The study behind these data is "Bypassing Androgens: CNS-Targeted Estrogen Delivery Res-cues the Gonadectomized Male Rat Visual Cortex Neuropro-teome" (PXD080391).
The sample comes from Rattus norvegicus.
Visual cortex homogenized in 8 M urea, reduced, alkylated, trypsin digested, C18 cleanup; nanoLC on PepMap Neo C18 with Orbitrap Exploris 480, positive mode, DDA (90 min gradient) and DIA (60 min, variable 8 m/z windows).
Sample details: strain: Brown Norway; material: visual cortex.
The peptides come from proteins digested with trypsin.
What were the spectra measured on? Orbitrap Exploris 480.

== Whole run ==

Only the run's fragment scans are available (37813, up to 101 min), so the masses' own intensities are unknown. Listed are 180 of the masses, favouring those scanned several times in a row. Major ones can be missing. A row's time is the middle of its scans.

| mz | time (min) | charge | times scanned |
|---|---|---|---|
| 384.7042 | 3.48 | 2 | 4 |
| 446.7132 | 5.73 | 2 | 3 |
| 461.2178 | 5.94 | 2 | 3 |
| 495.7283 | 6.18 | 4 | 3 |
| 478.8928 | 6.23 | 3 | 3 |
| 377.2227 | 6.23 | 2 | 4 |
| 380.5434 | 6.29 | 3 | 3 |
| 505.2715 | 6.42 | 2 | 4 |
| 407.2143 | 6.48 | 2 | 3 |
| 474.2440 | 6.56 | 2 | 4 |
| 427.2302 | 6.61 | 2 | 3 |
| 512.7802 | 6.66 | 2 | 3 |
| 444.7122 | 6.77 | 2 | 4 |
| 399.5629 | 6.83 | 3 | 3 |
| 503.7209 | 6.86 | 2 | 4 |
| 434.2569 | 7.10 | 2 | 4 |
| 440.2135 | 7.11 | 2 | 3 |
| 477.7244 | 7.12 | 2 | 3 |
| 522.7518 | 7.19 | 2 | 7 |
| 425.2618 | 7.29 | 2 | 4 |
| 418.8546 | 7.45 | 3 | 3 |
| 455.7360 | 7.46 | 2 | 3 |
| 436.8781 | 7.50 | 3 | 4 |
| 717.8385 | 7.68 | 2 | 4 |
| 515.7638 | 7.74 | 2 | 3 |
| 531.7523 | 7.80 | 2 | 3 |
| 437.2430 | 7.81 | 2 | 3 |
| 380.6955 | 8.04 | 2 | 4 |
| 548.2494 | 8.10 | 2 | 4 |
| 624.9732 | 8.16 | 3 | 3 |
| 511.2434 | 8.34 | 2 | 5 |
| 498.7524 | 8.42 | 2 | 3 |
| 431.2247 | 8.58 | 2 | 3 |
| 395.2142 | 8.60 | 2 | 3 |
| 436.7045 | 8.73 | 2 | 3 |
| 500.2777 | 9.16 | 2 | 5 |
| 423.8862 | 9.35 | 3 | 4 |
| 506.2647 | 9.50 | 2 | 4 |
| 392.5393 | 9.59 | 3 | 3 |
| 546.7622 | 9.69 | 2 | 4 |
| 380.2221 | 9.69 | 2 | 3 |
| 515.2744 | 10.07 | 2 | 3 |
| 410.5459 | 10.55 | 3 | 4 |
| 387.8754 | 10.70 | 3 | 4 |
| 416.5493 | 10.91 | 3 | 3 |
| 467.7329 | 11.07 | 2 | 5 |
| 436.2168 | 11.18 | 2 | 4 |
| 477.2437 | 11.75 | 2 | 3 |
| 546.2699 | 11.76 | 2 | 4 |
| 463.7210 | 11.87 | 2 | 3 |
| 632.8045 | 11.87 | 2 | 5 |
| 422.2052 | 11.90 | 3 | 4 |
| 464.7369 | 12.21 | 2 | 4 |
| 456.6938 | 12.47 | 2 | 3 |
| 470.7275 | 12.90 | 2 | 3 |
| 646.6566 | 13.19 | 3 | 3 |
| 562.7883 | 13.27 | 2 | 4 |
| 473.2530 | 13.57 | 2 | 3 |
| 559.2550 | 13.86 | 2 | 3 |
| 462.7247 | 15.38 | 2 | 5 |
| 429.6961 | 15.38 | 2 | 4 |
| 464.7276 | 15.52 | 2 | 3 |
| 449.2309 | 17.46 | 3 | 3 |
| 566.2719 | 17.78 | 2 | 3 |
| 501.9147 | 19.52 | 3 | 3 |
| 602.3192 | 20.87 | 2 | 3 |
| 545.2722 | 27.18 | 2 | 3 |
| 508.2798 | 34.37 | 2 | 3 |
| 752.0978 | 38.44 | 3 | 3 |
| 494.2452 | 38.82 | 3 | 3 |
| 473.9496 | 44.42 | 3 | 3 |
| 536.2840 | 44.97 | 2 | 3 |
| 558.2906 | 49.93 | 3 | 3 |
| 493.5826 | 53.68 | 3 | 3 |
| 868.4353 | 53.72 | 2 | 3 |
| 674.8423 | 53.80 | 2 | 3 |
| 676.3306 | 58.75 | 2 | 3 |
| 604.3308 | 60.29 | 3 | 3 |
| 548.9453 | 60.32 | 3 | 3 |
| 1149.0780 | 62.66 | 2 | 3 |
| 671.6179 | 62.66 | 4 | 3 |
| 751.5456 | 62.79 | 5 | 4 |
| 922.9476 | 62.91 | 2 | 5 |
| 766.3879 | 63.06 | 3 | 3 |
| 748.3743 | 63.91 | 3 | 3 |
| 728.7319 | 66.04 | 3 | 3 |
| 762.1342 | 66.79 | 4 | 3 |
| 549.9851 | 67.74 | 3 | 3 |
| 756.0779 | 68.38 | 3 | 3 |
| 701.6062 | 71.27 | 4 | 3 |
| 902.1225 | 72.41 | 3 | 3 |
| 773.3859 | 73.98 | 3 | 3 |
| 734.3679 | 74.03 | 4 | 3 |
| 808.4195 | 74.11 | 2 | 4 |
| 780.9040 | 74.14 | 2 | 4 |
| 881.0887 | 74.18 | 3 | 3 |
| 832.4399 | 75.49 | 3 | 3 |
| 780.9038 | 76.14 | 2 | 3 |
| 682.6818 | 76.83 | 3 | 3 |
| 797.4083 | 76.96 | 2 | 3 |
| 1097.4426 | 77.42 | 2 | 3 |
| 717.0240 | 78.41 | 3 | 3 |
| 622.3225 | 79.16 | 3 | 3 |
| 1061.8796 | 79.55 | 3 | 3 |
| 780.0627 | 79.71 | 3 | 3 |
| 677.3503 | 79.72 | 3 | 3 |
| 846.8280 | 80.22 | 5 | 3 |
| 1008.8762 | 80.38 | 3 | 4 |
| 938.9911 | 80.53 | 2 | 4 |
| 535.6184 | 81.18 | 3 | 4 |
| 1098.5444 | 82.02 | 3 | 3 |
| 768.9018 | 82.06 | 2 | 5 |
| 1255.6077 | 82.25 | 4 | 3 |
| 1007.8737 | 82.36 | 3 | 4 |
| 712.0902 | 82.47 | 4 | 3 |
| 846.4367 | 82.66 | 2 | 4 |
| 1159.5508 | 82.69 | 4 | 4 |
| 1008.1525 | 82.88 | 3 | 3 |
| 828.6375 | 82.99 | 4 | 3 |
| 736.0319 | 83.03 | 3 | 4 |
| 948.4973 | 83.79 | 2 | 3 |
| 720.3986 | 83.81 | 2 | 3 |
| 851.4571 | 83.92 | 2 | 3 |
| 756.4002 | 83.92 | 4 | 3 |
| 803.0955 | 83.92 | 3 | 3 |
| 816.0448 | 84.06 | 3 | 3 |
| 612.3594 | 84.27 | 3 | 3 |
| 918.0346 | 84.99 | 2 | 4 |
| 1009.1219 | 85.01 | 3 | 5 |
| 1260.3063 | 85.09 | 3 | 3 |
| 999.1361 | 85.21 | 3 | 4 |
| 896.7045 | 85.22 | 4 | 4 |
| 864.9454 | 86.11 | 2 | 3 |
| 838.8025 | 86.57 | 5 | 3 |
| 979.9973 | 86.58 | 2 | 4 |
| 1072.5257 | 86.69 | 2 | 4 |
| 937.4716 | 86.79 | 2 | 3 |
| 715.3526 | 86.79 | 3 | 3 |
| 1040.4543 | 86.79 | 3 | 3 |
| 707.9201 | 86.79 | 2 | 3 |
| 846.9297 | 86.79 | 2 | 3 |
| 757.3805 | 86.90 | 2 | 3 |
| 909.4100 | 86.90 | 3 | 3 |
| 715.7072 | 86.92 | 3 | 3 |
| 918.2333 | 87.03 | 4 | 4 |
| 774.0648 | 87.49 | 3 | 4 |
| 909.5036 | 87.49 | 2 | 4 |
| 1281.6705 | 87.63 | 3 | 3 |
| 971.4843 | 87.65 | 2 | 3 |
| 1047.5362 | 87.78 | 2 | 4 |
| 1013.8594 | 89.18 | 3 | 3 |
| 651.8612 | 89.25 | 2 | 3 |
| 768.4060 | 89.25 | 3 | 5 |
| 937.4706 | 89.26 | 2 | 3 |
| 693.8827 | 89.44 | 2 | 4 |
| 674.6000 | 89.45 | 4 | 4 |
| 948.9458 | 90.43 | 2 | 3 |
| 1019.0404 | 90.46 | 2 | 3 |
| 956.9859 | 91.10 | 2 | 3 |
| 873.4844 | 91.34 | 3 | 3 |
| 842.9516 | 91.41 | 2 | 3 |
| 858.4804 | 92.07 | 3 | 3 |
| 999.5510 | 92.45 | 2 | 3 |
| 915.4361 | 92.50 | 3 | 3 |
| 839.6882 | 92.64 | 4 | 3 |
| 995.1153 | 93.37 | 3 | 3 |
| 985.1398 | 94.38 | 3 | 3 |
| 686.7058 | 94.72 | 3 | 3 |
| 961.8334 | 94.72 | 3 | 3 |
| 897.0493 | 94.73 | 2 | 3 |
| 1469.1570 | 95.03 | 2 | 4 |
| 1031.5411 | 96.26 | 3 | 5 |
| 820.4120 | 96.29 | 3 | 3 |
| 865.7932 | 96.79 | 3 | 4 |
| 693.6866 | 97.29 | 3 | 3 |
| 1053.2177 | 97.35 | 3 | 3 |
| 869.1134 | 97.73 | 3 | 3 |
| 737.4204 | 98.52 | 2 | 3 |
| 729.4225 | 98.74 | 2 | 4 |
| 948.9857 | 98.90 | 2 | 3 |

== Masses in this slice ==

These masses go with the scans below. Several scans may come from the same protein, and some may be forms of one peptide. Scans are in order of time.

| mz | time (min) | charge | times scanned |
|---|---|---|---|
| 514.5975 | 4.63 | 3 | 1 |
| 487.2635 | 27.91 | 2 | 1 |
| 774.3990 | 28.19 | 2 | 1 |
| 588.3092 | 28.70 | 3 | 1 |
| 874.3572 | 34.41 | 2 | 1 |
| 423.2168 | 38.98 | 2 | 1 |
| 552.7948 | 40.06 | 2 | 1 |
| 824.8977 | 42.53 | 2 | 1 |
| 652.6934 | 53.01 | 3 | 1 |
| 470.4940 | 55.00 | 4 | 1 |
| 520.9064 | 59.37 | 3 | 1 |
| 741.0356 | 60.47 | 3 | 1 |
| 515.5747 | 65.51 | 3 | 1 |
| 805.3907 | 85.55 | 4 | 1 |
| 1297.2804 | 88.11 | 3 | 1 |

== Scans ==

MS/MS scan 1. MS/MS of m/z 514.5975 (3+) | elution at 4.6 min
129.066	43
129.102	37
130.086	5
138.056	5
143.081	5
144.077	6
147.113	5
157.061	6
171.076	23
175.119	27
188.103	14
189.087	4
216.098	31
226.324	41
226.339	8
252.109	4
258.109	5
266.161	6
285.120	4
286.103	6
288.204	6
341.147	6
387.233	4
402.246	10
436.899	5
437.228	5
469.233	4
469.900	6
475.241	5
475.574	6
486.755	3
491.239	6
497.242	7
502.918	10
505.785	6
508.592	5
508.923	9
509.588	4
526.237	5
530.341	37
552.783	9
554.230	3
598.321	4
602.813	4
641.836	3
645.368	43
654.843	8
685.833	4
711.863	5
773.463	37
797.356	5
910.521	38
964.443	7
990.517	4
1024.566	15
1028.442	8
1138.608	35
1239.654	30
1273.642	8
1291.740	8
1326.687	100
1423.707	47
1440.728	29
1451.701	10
Identified fragments:
175.119	y1 +R
288.204	y2 +L
402.246	y3 +N
530.341	y4 +K
645.368	y5 +D
773.463	y6 +K
387.233	y6^2+
910.521	y7 +H
1024.566	y8 +N
1138.608	y9 +N
1239.654	y10 +T
1326.687	y11 +S
1440.728	y12 +N
216.098	b2 +TN
654.843	y11-18^2+
1423.707	y12-17
711.863	y12-18^2+
285.120	b3-18
286.103	b3-17
188.103	a2
508.592	parent-18^3+
508.923	parent-17^3+
171.076	internal ST-18
189.087	internal ST
252.109	internal NH
266.161	internal HK
Match: TNSTNNHKDKNLR 99%
Source protein: Neuroplastin (Nptn, P97546)

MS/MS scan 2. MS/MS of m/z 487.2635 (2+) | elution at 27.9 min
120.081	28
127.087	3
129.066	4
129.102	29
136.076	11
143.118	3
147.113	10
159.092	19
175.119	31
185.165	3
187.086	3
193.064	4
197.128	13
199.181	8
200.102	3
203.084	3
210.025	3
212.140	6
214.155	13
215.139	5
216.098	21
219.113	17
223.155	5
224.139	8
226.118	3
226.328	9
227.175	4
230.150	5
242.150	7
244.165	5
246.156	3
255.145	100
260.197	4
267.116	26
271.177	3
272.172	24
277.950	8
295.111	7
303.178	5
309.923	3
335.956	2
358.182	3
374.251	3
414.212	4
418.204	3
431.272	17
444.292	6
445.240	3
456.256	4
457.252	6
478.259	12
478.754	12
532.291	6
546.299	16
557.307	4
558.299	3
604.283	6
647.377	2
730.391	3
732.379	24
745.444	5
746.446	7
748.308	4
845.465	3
Identified fragments:
147.113	y1 +K
374.251	y3 +AR
431.272	y4 +G
546.299	y5 +D
732.379	y6 +W
845.465	y7 +L
242.150	b2 +QL
414.212	b7^2+
129.102	y1-18
358.182	y6-17^2+
224.139	b2-18
214.155	a2
478.259	parent-18^2+
478.754	parent-17^2+
159.092	imm. W
Match: QLWDGARK 99%
Source protein: Neuroplastin (Nptn, P97546)

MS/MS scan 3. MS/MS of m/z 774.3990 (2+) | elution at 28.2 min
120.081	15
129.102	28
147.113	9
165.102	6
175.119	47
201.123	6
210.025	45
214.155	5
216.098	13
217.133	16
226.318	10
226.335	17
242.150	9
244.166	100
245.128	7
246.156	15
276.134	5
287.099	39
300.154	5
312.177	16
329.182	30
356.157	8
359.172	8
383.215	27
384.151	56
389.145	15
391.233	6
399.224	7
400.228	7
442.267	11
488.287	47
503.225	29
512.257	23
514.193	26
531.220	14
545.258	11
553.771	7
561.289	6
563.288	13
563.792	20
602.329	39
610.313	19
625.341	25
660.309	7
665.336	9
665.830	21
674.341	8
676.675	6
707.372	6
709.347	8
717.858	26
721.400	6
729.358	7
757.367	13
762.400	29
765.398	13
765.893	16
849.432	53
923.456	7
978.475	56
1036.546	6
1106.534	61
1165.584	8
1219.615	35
Identified fragments:
175.119	y1 +R
312.177	y2 +H
383.215	y3 +A
512.257	y4 +E
625.341	y5 +L
762.400	y6 +H
849.432	y7 +S
978.475	y8 +E
1106.534	y9 +Q
553.771	y9^2+
1219.615	y10 +L
610.313	y10^2+
674.341	y11^2+ +Q
717.858	y12^2+ +S
201.123	b2 +LS
329.182	b3 +Q
442.267	b4 +L
923.456	b8
1036.546	b9 +L
1165.584	b10 +E
545.258	y9-17^2+
665.336	y11-18^2+
665.830	y11-17^2+
709.347	y12-17^2+
765.398	parent-18^2+
765.893	parent-17^2+
214.155	internal QL-28
216.098	internal SQ
242.150	internal QL
Match: LSQLQESHLEAHR 99%
Source protein: Epidermal growth factor receptor substrate 15-like 1 (Eps15l1, A0A8I6A726)

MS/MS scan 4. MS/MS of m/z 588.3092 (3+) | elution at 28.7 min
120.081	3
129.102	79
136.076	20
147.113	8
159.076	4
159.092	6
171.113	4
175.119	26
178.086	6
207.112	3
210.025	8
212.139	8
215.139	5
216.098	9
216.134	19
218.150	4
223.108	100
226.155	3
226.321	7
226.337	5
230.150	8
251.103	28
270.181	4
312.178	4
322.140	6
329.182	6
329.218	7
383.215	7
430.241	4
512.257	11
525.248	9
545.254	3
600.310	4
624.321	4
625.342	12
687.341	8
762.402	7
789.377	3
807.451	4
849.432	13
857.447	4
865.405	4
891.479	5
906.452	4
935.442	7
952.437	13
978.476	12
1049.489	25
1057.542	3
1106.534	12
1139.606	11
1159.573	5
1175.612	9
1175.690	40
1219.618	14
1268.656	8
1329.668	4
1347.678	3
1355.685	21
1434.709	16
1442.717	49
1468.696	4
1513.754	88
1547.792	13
Relative to scan 3, this peptide measures about 215.12 Da heavier. Recurring here: scan 3's y3, y4, y5, y6, y7, y8, y9 and y10.
Identified fragments:
175.119	y1 +R
312.178	y2 +H
383.215	y3 +A
512.257	y4 +E
625.342	y5 +L
762.402	y6 +H
849.432	y7 +S
978.476	y8 +E
1106.534	y9 +Q
1219.618	y10 +L
1347.678	y11 +Q
1434.709	y12 +S
1547.792	y13 +L
216.134	b2 +SK
329.218	b3 +L
545.254	y9-17^2+
1329.668	y11-18
329.182	internal LSQ
Match: SKLSQLQESHLEAHR 99%
Source protein: Epidermal growth factor receptor substrate 15-like 1 (Eps15l1, A0A8I6A726)

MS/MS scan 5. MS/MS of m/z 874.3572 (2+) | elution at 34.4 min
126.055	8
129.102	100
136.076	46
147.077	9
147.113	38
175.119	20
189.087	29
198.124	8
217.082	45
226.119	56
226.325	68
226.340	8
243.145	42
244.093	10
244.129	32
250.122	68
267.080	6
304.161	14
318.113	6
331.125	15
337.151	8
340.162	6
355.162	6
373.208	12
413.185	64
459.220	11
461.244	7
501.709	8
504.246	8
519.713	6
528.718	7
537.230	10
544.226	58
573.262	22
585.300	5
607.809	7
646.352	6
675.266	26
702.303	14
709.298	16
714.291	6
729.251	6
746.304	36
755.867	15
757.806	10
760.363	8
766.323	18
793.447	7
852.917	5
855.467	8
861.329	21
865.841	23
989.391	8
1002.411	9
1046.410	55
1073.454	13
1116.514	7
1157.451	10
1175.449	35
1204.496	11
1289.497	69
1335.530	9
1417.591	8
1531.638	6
Identified fragments:
147.113	y1 +K
250.122	y2 +C
413.185	y3 +Y
544.226	y4 +M
675.266	y5 +M
746.304	y6 +A
861.329	y7 +D
989.391	y8 +Q
1046.410	y9 +G
1175.449	y10 +E
1289.497	y11 +N
1417.591	y12 +K
709.298	y12^2+
1531.638	y13 +N
766.323	y13^2+
217.082	b2 +SE
331.125	b3 +N
459.220	b4 +K
573.262	b5 +N
702.303	b6 +E
1002.411	b9 +GQD
501.709	b9^2+
1073.454	b10 +A
537.230	b10^2+
1204.496	b11 +M
1335.530	b12 +M
129.102	y1-18
1157.451	y10-18
757.806	y13-17^2+
528.718	b10-17^2+
189.087	a2
865.841	parent-17^2+
243.145	internal NK
244.093	internal EN
267.080	internal YC
318.113	internal DAM
136.076	imm. Y
Match: SENKNEGQDAMMYCK 99%
Source protein: Neuroplastin (Nptn, P97546)

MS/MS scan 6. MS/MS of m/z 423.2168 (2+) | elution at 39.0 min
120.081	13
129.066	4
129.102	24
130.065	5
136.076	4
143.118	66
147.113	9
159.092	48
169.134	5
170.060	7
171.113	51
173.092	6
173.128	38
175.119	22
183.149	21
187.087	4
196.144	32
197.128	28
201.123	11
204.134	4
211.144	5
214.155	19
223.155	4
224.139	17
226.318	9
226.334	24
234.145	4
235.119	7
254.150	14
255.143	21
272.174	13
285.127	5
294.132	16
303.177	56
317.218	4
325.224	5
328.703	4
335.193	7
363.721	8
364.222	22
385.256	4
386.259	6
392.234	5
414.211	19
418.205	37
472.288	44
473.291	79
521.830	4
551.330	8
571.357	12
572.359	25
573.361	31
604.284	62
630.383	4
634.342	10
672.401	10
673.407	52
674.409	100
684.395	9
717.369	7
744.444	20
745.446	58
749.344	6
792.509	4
Against scan 2, the neutral mass is about 128.09 Da lighter. Moved by the same mass: that scan's y4 to 303.177 (y3 here), y5 to 418.205 (y4 here), y6 to 604.284 (y5 here), y7 to 717.369 (y6 here).
Identified fragments:
175.119	y1 +R
303.177	y3 +GA
418.205	y4 +D
604.284	y5 +W
717.369	y6 +L
294.132	y5-17^2+
224.139	b2-18
214.155	a2
414.211	parent-18^2+
159.092	imm. W
Match: QLWDGAR 99%
Source protein: Neuroplastin (Nptn, P97546) (or a close relative)

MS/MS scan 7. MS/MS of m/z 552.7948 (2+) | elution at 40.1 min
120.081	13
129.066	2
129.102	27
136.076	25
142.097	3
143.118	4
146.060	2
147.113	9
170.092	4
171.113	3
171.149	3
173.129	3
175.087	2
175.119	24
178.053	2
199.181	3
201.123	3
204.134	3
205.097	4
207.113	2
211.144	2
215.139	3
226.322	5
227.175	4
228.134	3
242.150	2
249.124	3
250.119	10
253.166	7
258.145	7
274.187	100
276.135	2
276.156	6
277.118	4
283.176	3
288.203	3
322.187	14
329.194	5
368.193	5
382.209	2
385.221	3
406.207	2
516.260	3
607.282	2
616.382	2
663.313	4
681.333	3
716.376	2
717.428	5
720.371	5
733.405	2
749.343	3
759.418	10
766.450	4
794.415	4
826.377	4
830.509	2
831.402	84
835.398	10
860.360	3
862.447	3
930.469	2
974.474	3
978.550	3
Identified fragments:
175.119	y1 +R
274.187	y2 +V
720.371	y6
835.398	y7 +D
385.221	b3 +LRD
516.260	b4 +M
716.376	b6 +LS
831.402	b7 +D
930.469	b8 +V
974.474	y8-17
253.166	b2-17
368.193	b3-17
250.119	b4-17^2+
173.129	internal LS-28
201.123	internal LS
Match: LRDMLSDVR 99%
Source protein: Epidermal growth factor receptor substrate 15-like 1 (Eps15l1, A0A8I6A726)

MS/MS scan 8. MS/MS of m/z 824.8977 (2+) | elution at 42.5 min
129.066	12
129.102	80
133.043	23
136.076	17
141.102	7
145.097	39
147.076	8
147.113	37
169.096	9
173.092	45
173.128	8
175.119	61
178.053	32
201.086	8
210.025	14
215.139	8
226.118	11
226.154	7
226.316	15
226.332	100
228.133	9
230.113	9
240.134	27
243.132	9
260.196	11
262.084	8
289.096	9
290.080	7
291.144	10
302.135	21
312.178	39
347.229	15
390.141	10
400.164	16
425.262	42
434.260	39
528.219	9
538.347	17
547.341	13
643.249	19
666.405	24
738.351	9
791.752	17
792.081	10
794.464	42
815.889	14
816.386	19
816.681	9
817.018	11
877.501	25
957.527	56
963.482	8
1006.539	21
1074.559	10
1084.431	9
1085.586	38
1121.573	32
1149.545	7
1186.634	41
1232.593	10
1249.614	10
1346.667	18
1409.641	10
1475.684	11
Identified fragments:
147.113	y1 +K
260.196	y2 +L
347.229	y3 +S
434.260	y4 +S
547.341	y5 +I
877.501	y8 +TQT
1006.539	y9 +E
1121.573	y10 +D
1249.614	y11 +Q
1409.641	y12 +C[Carbamidomethyl]
240.134	b2 +[Gln->pyro-Glu]-QK
400.164	b3 +C[Carbamidomethyl]
528.219	b4 +Q
643.249	b5 +D
129.102	y1-18
1232.593	y11-17
1084.431	b9-18
815.889	parent-18^2+
816.386	parent-17^2+
133.043	imm. C(cam)
Match: [Gln->pyro-Glu]-QKC[Carbamidomethyl]QDETQTISSLK 99%
Source protein: Epidermal growth factor receptor substrate 15-like 1 (Eps15l1, A0A8I6A726)

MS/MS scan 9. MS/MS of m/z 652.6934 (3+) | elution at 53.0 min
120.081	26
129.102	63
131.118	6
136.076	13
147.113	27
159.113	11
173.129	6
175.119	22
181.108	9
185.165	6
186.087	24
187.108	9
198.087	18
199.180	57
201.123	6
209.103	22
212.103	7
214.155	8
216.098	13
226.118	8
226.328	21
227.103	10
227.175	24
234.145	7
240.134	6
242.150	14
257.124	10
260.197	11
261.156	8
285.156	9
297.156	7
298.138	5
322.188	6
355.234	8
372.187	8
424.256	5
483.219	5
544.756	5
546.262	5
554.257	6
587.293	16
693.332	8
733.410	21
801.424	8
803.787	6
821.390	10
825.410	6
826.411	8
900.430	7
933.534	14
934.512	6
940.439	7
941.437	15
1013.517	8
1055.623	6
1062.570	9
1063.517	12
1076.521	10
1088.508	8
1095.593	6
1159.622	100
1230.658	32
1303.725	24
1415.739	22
Identified fragments:
147.113	y1 +K
260.197	y2 +L
733.410	y6
933.534	y8 +SI
1062.570	y9 +E
1159.622	y10 +P
1230.658	y11 +A
1415.739	y13 +GQ
801.424	y15^2+ +SV
227.175	b2 +LL
355.234	b3 +Q
129.102	y1-18
424.256	b4-18
199.180	a2
257.124	internal GQA
285.156	internal VGQ
297.156	internal QAP
298.138	internal APE
372.187	internal QSVG
Match: LLQSVGQAPESISEKELK 99%
Source protein: NEDD8-activating enzyme E1 regulatory subunit (Nae1, A1L122)

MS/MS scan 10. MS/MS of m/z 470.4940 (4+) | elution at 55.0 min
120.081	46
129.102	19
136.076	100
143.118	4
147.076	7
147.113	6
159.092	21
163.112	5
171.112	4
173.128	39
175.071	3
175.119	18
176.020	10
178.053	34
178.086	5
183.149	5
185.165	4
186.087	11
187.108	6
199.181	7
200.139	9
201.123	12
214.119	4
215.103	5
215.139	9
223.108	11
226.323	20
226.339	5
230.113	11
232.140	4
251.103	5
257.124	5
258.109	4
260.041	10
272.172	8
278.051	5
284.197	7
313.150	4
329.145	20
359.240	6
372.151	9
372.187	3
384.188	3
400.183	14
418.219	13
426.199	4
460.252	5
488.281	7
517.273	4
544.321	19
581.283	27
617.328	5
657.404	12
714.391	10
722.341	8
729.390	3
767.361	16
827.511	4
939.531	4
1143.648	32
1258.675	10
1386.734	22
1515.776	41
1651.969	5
Identified fragments:
175.119	y1 +R
359.240	y3 +AI
488.281	y4 +E
617.328	y5 +E
1143.648	y9
1258.675	y10 +D
1386.734	y11 +Q
1515.776	y12 +E
251.103	b2 +YS
223.108	a2
136.076	imm. Y
Match: YSLEQDIREKEEAIR 99%
Source protein: Epidermal growth factor receptor substrate 15-like 1 (Eps15l1, A0A8I6A726)
Further peaks fit a co-eluting peptide: LGIIGVVNR [z=2] - b2 171.112, b3 284.197, y5 544.321, y6 657.404, y8 827.511

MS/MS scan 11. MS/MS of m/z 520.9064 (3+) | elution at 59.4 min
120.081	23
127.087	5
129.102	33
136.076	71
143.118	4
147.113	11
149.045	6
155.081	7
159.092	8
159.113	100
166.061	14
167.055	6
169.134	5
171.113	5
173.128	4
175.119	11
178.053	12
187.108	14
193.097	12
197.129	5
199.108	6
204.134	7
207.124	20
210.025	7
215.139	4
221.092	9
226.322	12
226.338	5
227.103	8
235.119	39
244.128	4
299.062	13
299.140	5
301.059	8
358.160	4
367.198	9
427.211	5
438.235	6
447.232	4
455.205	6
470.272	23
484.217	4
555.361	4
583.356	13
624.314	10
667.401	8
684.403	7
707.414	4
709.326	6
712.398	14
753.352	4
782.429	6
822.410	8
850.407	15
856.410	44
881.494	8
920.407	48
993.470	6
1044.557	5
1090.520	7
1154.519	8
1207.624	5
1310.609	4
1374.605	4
Identified fragments:
175.119	y1 +R
920.407	y6
1154.519	y8 +PH
1374.605	y10 +GY
187.108	b2 +SV
244.128	b3 +G
856.410	y6-64
993.470	y7-64
1090.520	y8-64
1310.609	y10-64
159.113	a2
455.205	internal GYPH
136.076	imm. Y
159.092	imm. W
Match: SVGYPHPEWM[Oxidation]WR 90%
Source protein: Neuroplastin (Nptn, P97546)

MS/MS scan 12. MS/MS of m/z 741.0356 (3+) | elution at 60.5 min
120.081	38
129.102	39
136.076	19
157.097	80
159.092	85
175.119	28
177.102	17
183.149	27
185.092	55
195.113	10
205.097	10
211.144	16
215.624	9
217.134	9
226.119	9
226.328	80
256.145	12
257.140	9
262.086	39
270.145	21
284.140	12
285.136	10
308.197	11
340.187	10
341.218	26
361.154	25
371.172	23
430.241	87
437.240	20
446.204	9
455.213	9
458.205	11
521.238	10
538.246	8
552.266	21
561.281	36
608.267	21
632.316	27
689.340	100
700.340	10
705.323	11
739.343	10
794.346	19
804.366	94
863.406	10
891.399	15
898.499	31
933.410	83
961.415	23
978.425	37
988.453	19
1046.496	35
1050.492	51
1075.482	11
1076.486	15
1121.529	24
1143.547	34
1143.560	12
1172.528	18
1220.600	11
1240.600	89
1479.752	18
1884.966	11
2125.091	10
Identified fragments:
341.218	y3 +PPK
898.499	y9
205.097	b2 +GF
129.102	y1-18
177.102	a2
120.081	imm. F
Match: GFGDPFSGKDPFAPSSSAKPPK 60%
Source protein: Epidermal growth factor receptor substrate 15-like 1 (Eps15l1, A0A8I6A726), if the peptide is right
Further peaks fit a co-eluting peptide: SPWSNKYDPPLEDGAMPSAR [z=3] - y1 175.119, b2 185.092, b3 371.172, y4 430.241, b4 458.205, y5 561.281, y6 632.316, y7 689.340, b6 700.340, y8 804.366, b7 863.406, y9 933.410, b8 978.425, y10 1046.496, b9 1075.482, y11 1143.547, y12 1240.600

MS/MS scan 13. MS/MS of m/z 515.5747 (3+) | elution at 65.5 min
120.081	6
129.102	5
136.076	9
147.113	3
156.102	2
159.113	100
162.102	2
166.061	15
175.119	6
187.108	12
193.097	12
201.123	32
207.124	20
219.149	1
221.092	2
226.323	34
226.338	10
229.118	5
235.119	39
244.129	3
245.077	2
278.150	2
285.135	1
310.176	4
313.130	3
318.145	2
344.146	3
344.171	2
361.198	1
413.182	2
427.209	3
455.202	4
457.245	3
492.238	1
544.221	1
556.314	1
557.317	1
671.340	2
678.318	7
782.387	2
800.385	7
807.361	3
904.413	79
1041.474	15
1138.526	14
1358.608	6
Compared with scan 11, the neutral mass is about 16.00 Da lighter. Shared peaks include that scan's b2, b3 and y1. Shifted by that mass: that scan's y6 to 904.413, y8 to 1138.526, y10 to 1358.608.
Identified fragments:
175.119	y1 +R
361.198	y2 +W
492.238	y3 +M
678.318	y4 +W
807.361	y5 +E
904.413	y6 +P
1041.474	y7 +H
1138.526	y8 +P
1358.608	y10 +GY
187.108	b2 +SV
244.129	b3 +G
344.171	y2-17
159.113	a2
193.097	internal GY-28
207.124	internal PH-28
221.092	internal GY
235.119	internal PH
318.145	internal GYP
413.182	internal PEW
455.202	internal GYPH
544.221	internal PEWM
136.076	imm. Y
Match: SVGYPHPEWMWR 99%
Source protein: Neuroplastin (Nptn, P97546)
Further peaks fit a co-eluting peptide: DIEDVFYK [z=2] - y1 147.113, b2 229.118, y2 310.176, y3 457.245, y4 556.314, y5 671.340, y6 800.385

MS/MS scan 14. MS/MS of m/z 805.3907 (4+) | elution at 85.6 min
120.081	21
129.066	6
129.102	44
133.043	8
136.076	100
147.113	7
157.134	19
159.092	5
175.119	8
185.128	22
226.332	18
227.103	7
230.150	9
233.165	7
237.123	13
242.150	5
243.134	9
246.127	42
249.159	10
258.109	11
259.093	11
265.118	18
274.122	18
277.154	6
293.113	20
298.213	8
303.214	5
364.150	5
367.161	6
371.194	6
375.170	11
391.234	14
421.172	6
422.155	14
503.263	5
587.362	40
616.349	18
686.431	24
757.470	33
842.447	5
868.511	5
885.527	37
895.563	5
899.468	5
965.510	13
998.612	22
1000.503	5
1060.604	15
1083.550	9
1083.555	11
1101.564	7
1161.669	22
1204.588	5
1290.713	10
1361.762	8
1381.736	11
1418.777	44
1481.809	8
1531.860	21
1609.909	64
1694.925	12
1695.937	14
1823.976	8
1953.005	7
Identified fragments:
147.113	y1 +K
391.234	y3 +PF
965.510	y8
185.128	b2 +AL
298.213	b3 +L
129.102	y1-18
277.154	y2-17
157.134	a2
120.081	imm. F
Match: ALLFSNNSQELHPDPFQAEDPFKSDPFK 60%
Source protein: Epidermal growth factor receptor substrate 15-like 1 (Eps15l1, A0A8I6A726), if the peptide is right
Further peaks fit a co-eluting peptide: C[Carbamidomethyl]LTKLPEGTTYEEYLGAEYLQAVGNIRK [z=4] - b2 274.122, y2 303.214, b3 375.170, b4 503.263, y5 587.362, b5 616.349, y6 686.431, y7 757.470, b7 842.447, y8 885.527, b8 899.468, y9 998.612, b10 1101.564, y10 1161.669, y11 1290.713, y12 1361.762, y13 1418.777, y14 1531.860, y15 1694.925, y16 1823.976, y17 1953.005

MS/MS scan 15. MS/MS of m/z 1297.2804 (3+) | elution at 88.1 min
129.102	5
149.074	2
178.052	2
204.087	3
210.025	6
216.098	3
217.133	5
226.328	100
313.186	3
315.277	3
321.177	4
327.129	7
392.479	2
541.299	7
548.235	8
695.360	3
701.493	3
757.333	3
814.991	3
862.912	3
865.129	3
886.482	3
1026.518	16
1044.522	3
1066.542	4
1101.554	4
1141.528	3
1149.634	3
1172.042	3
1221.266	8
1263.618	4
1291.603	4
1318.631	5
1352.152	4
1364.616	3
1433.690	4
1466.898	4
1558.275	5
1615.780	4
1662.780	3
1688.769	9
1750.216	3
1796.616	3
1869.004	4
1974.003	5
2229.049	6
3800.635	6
Identified fragments:
321.177	y3 +SSK
695.360	y7
1026.518	y10 +PFS
1141.528	y11 +D
1688.769	y16
2229.049	y21
1263.618	y24^2+ +PSL
327.129	b3 +NDP
1364.616	b12
1101.554	b20^2+
129.102	y1-18
1291.603	parent-17^3+
313.186	internal PSK
541.299	internal PSKLD
548.235	internal PFTSD
Match: NDPFTSDPFTKNPSLPSKLDPFESSDPFSSSSISSK 60%
Source protein: Epidermal growth factor receptor substrate 15-like 1 (Eps15l1, A0A8I6A726), if the peptide is right

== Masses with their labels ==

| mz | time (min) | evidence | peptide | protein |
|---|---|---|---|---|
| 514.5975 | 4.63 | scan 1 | TNSTNNHKDKNLR | Nptn |
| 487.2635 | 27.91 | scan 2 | QLWDGARK | Nptn |
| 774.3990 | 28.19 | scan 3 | LSQLQESHLEAHR | Eps15l1 |
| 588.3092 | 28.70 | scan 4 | SKLSQLQESHLEAHR | Eps15l1 |
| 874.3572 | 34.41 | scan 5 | SENKNEGQDAMMYCK | Nptn |
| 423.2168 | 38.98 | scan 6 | QLWDGAR | Nptn (or a close relative) |
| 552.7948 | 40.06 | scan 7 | LRDMLSDVR | Eps15l1 |
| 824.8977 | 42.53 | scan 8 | [Gln->pyro-Glu]-QKC[Carbamidomethyl]QDETQTISSLK | Eps15l1 |
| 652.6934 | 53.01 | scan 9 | LLQSVGQAPESISEKELK | Nae1 |
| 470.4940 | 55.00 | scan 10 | YSLEQDIREKEEAIR | Eps15l1 |
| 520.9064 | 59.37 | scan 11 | SVGYPHPEWM[Oxidation]WR | Nptn |
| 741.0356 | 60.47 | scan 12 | GFGDPFSGKDPFAPSSSAKPPK (uncertain) | Eps15l1, if the peptide is right |
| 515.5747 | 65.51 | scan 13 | SVGYPHPEWMWR | Nptn |
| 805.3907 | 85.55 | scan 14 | ALLFSNNSQELHPDPFQAEDPFKSDPFK (uncertain) | Eps15l1, if the peptide is right |
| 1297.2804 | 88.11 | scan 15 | NDPFTSDPFTKNPSLPSKLDPFESSDPFSSSSISSK (uncertain) | Eps15l1, if the peptide is right |

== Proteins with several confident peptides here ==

- Scans 1, 2, 5, 6, 11 and 13: 5 peptides of Neuroplastin (Nptn, P97546). These scans cover residues 77-84, 245-271 and 376-388 of its 393 residues. 1 of the peptides could also come from a close relative.
- Scans 3, 4, 7, 8 and 10: 5 peptides of Epidermal growth factor receptor substrate 15-like 1 (Eps15l1, A0A8I6A726). These scans cover residues 401-415, 459-481 and 545-559 of its 925 residues. Scans 12, 14 and 15 may belong here too.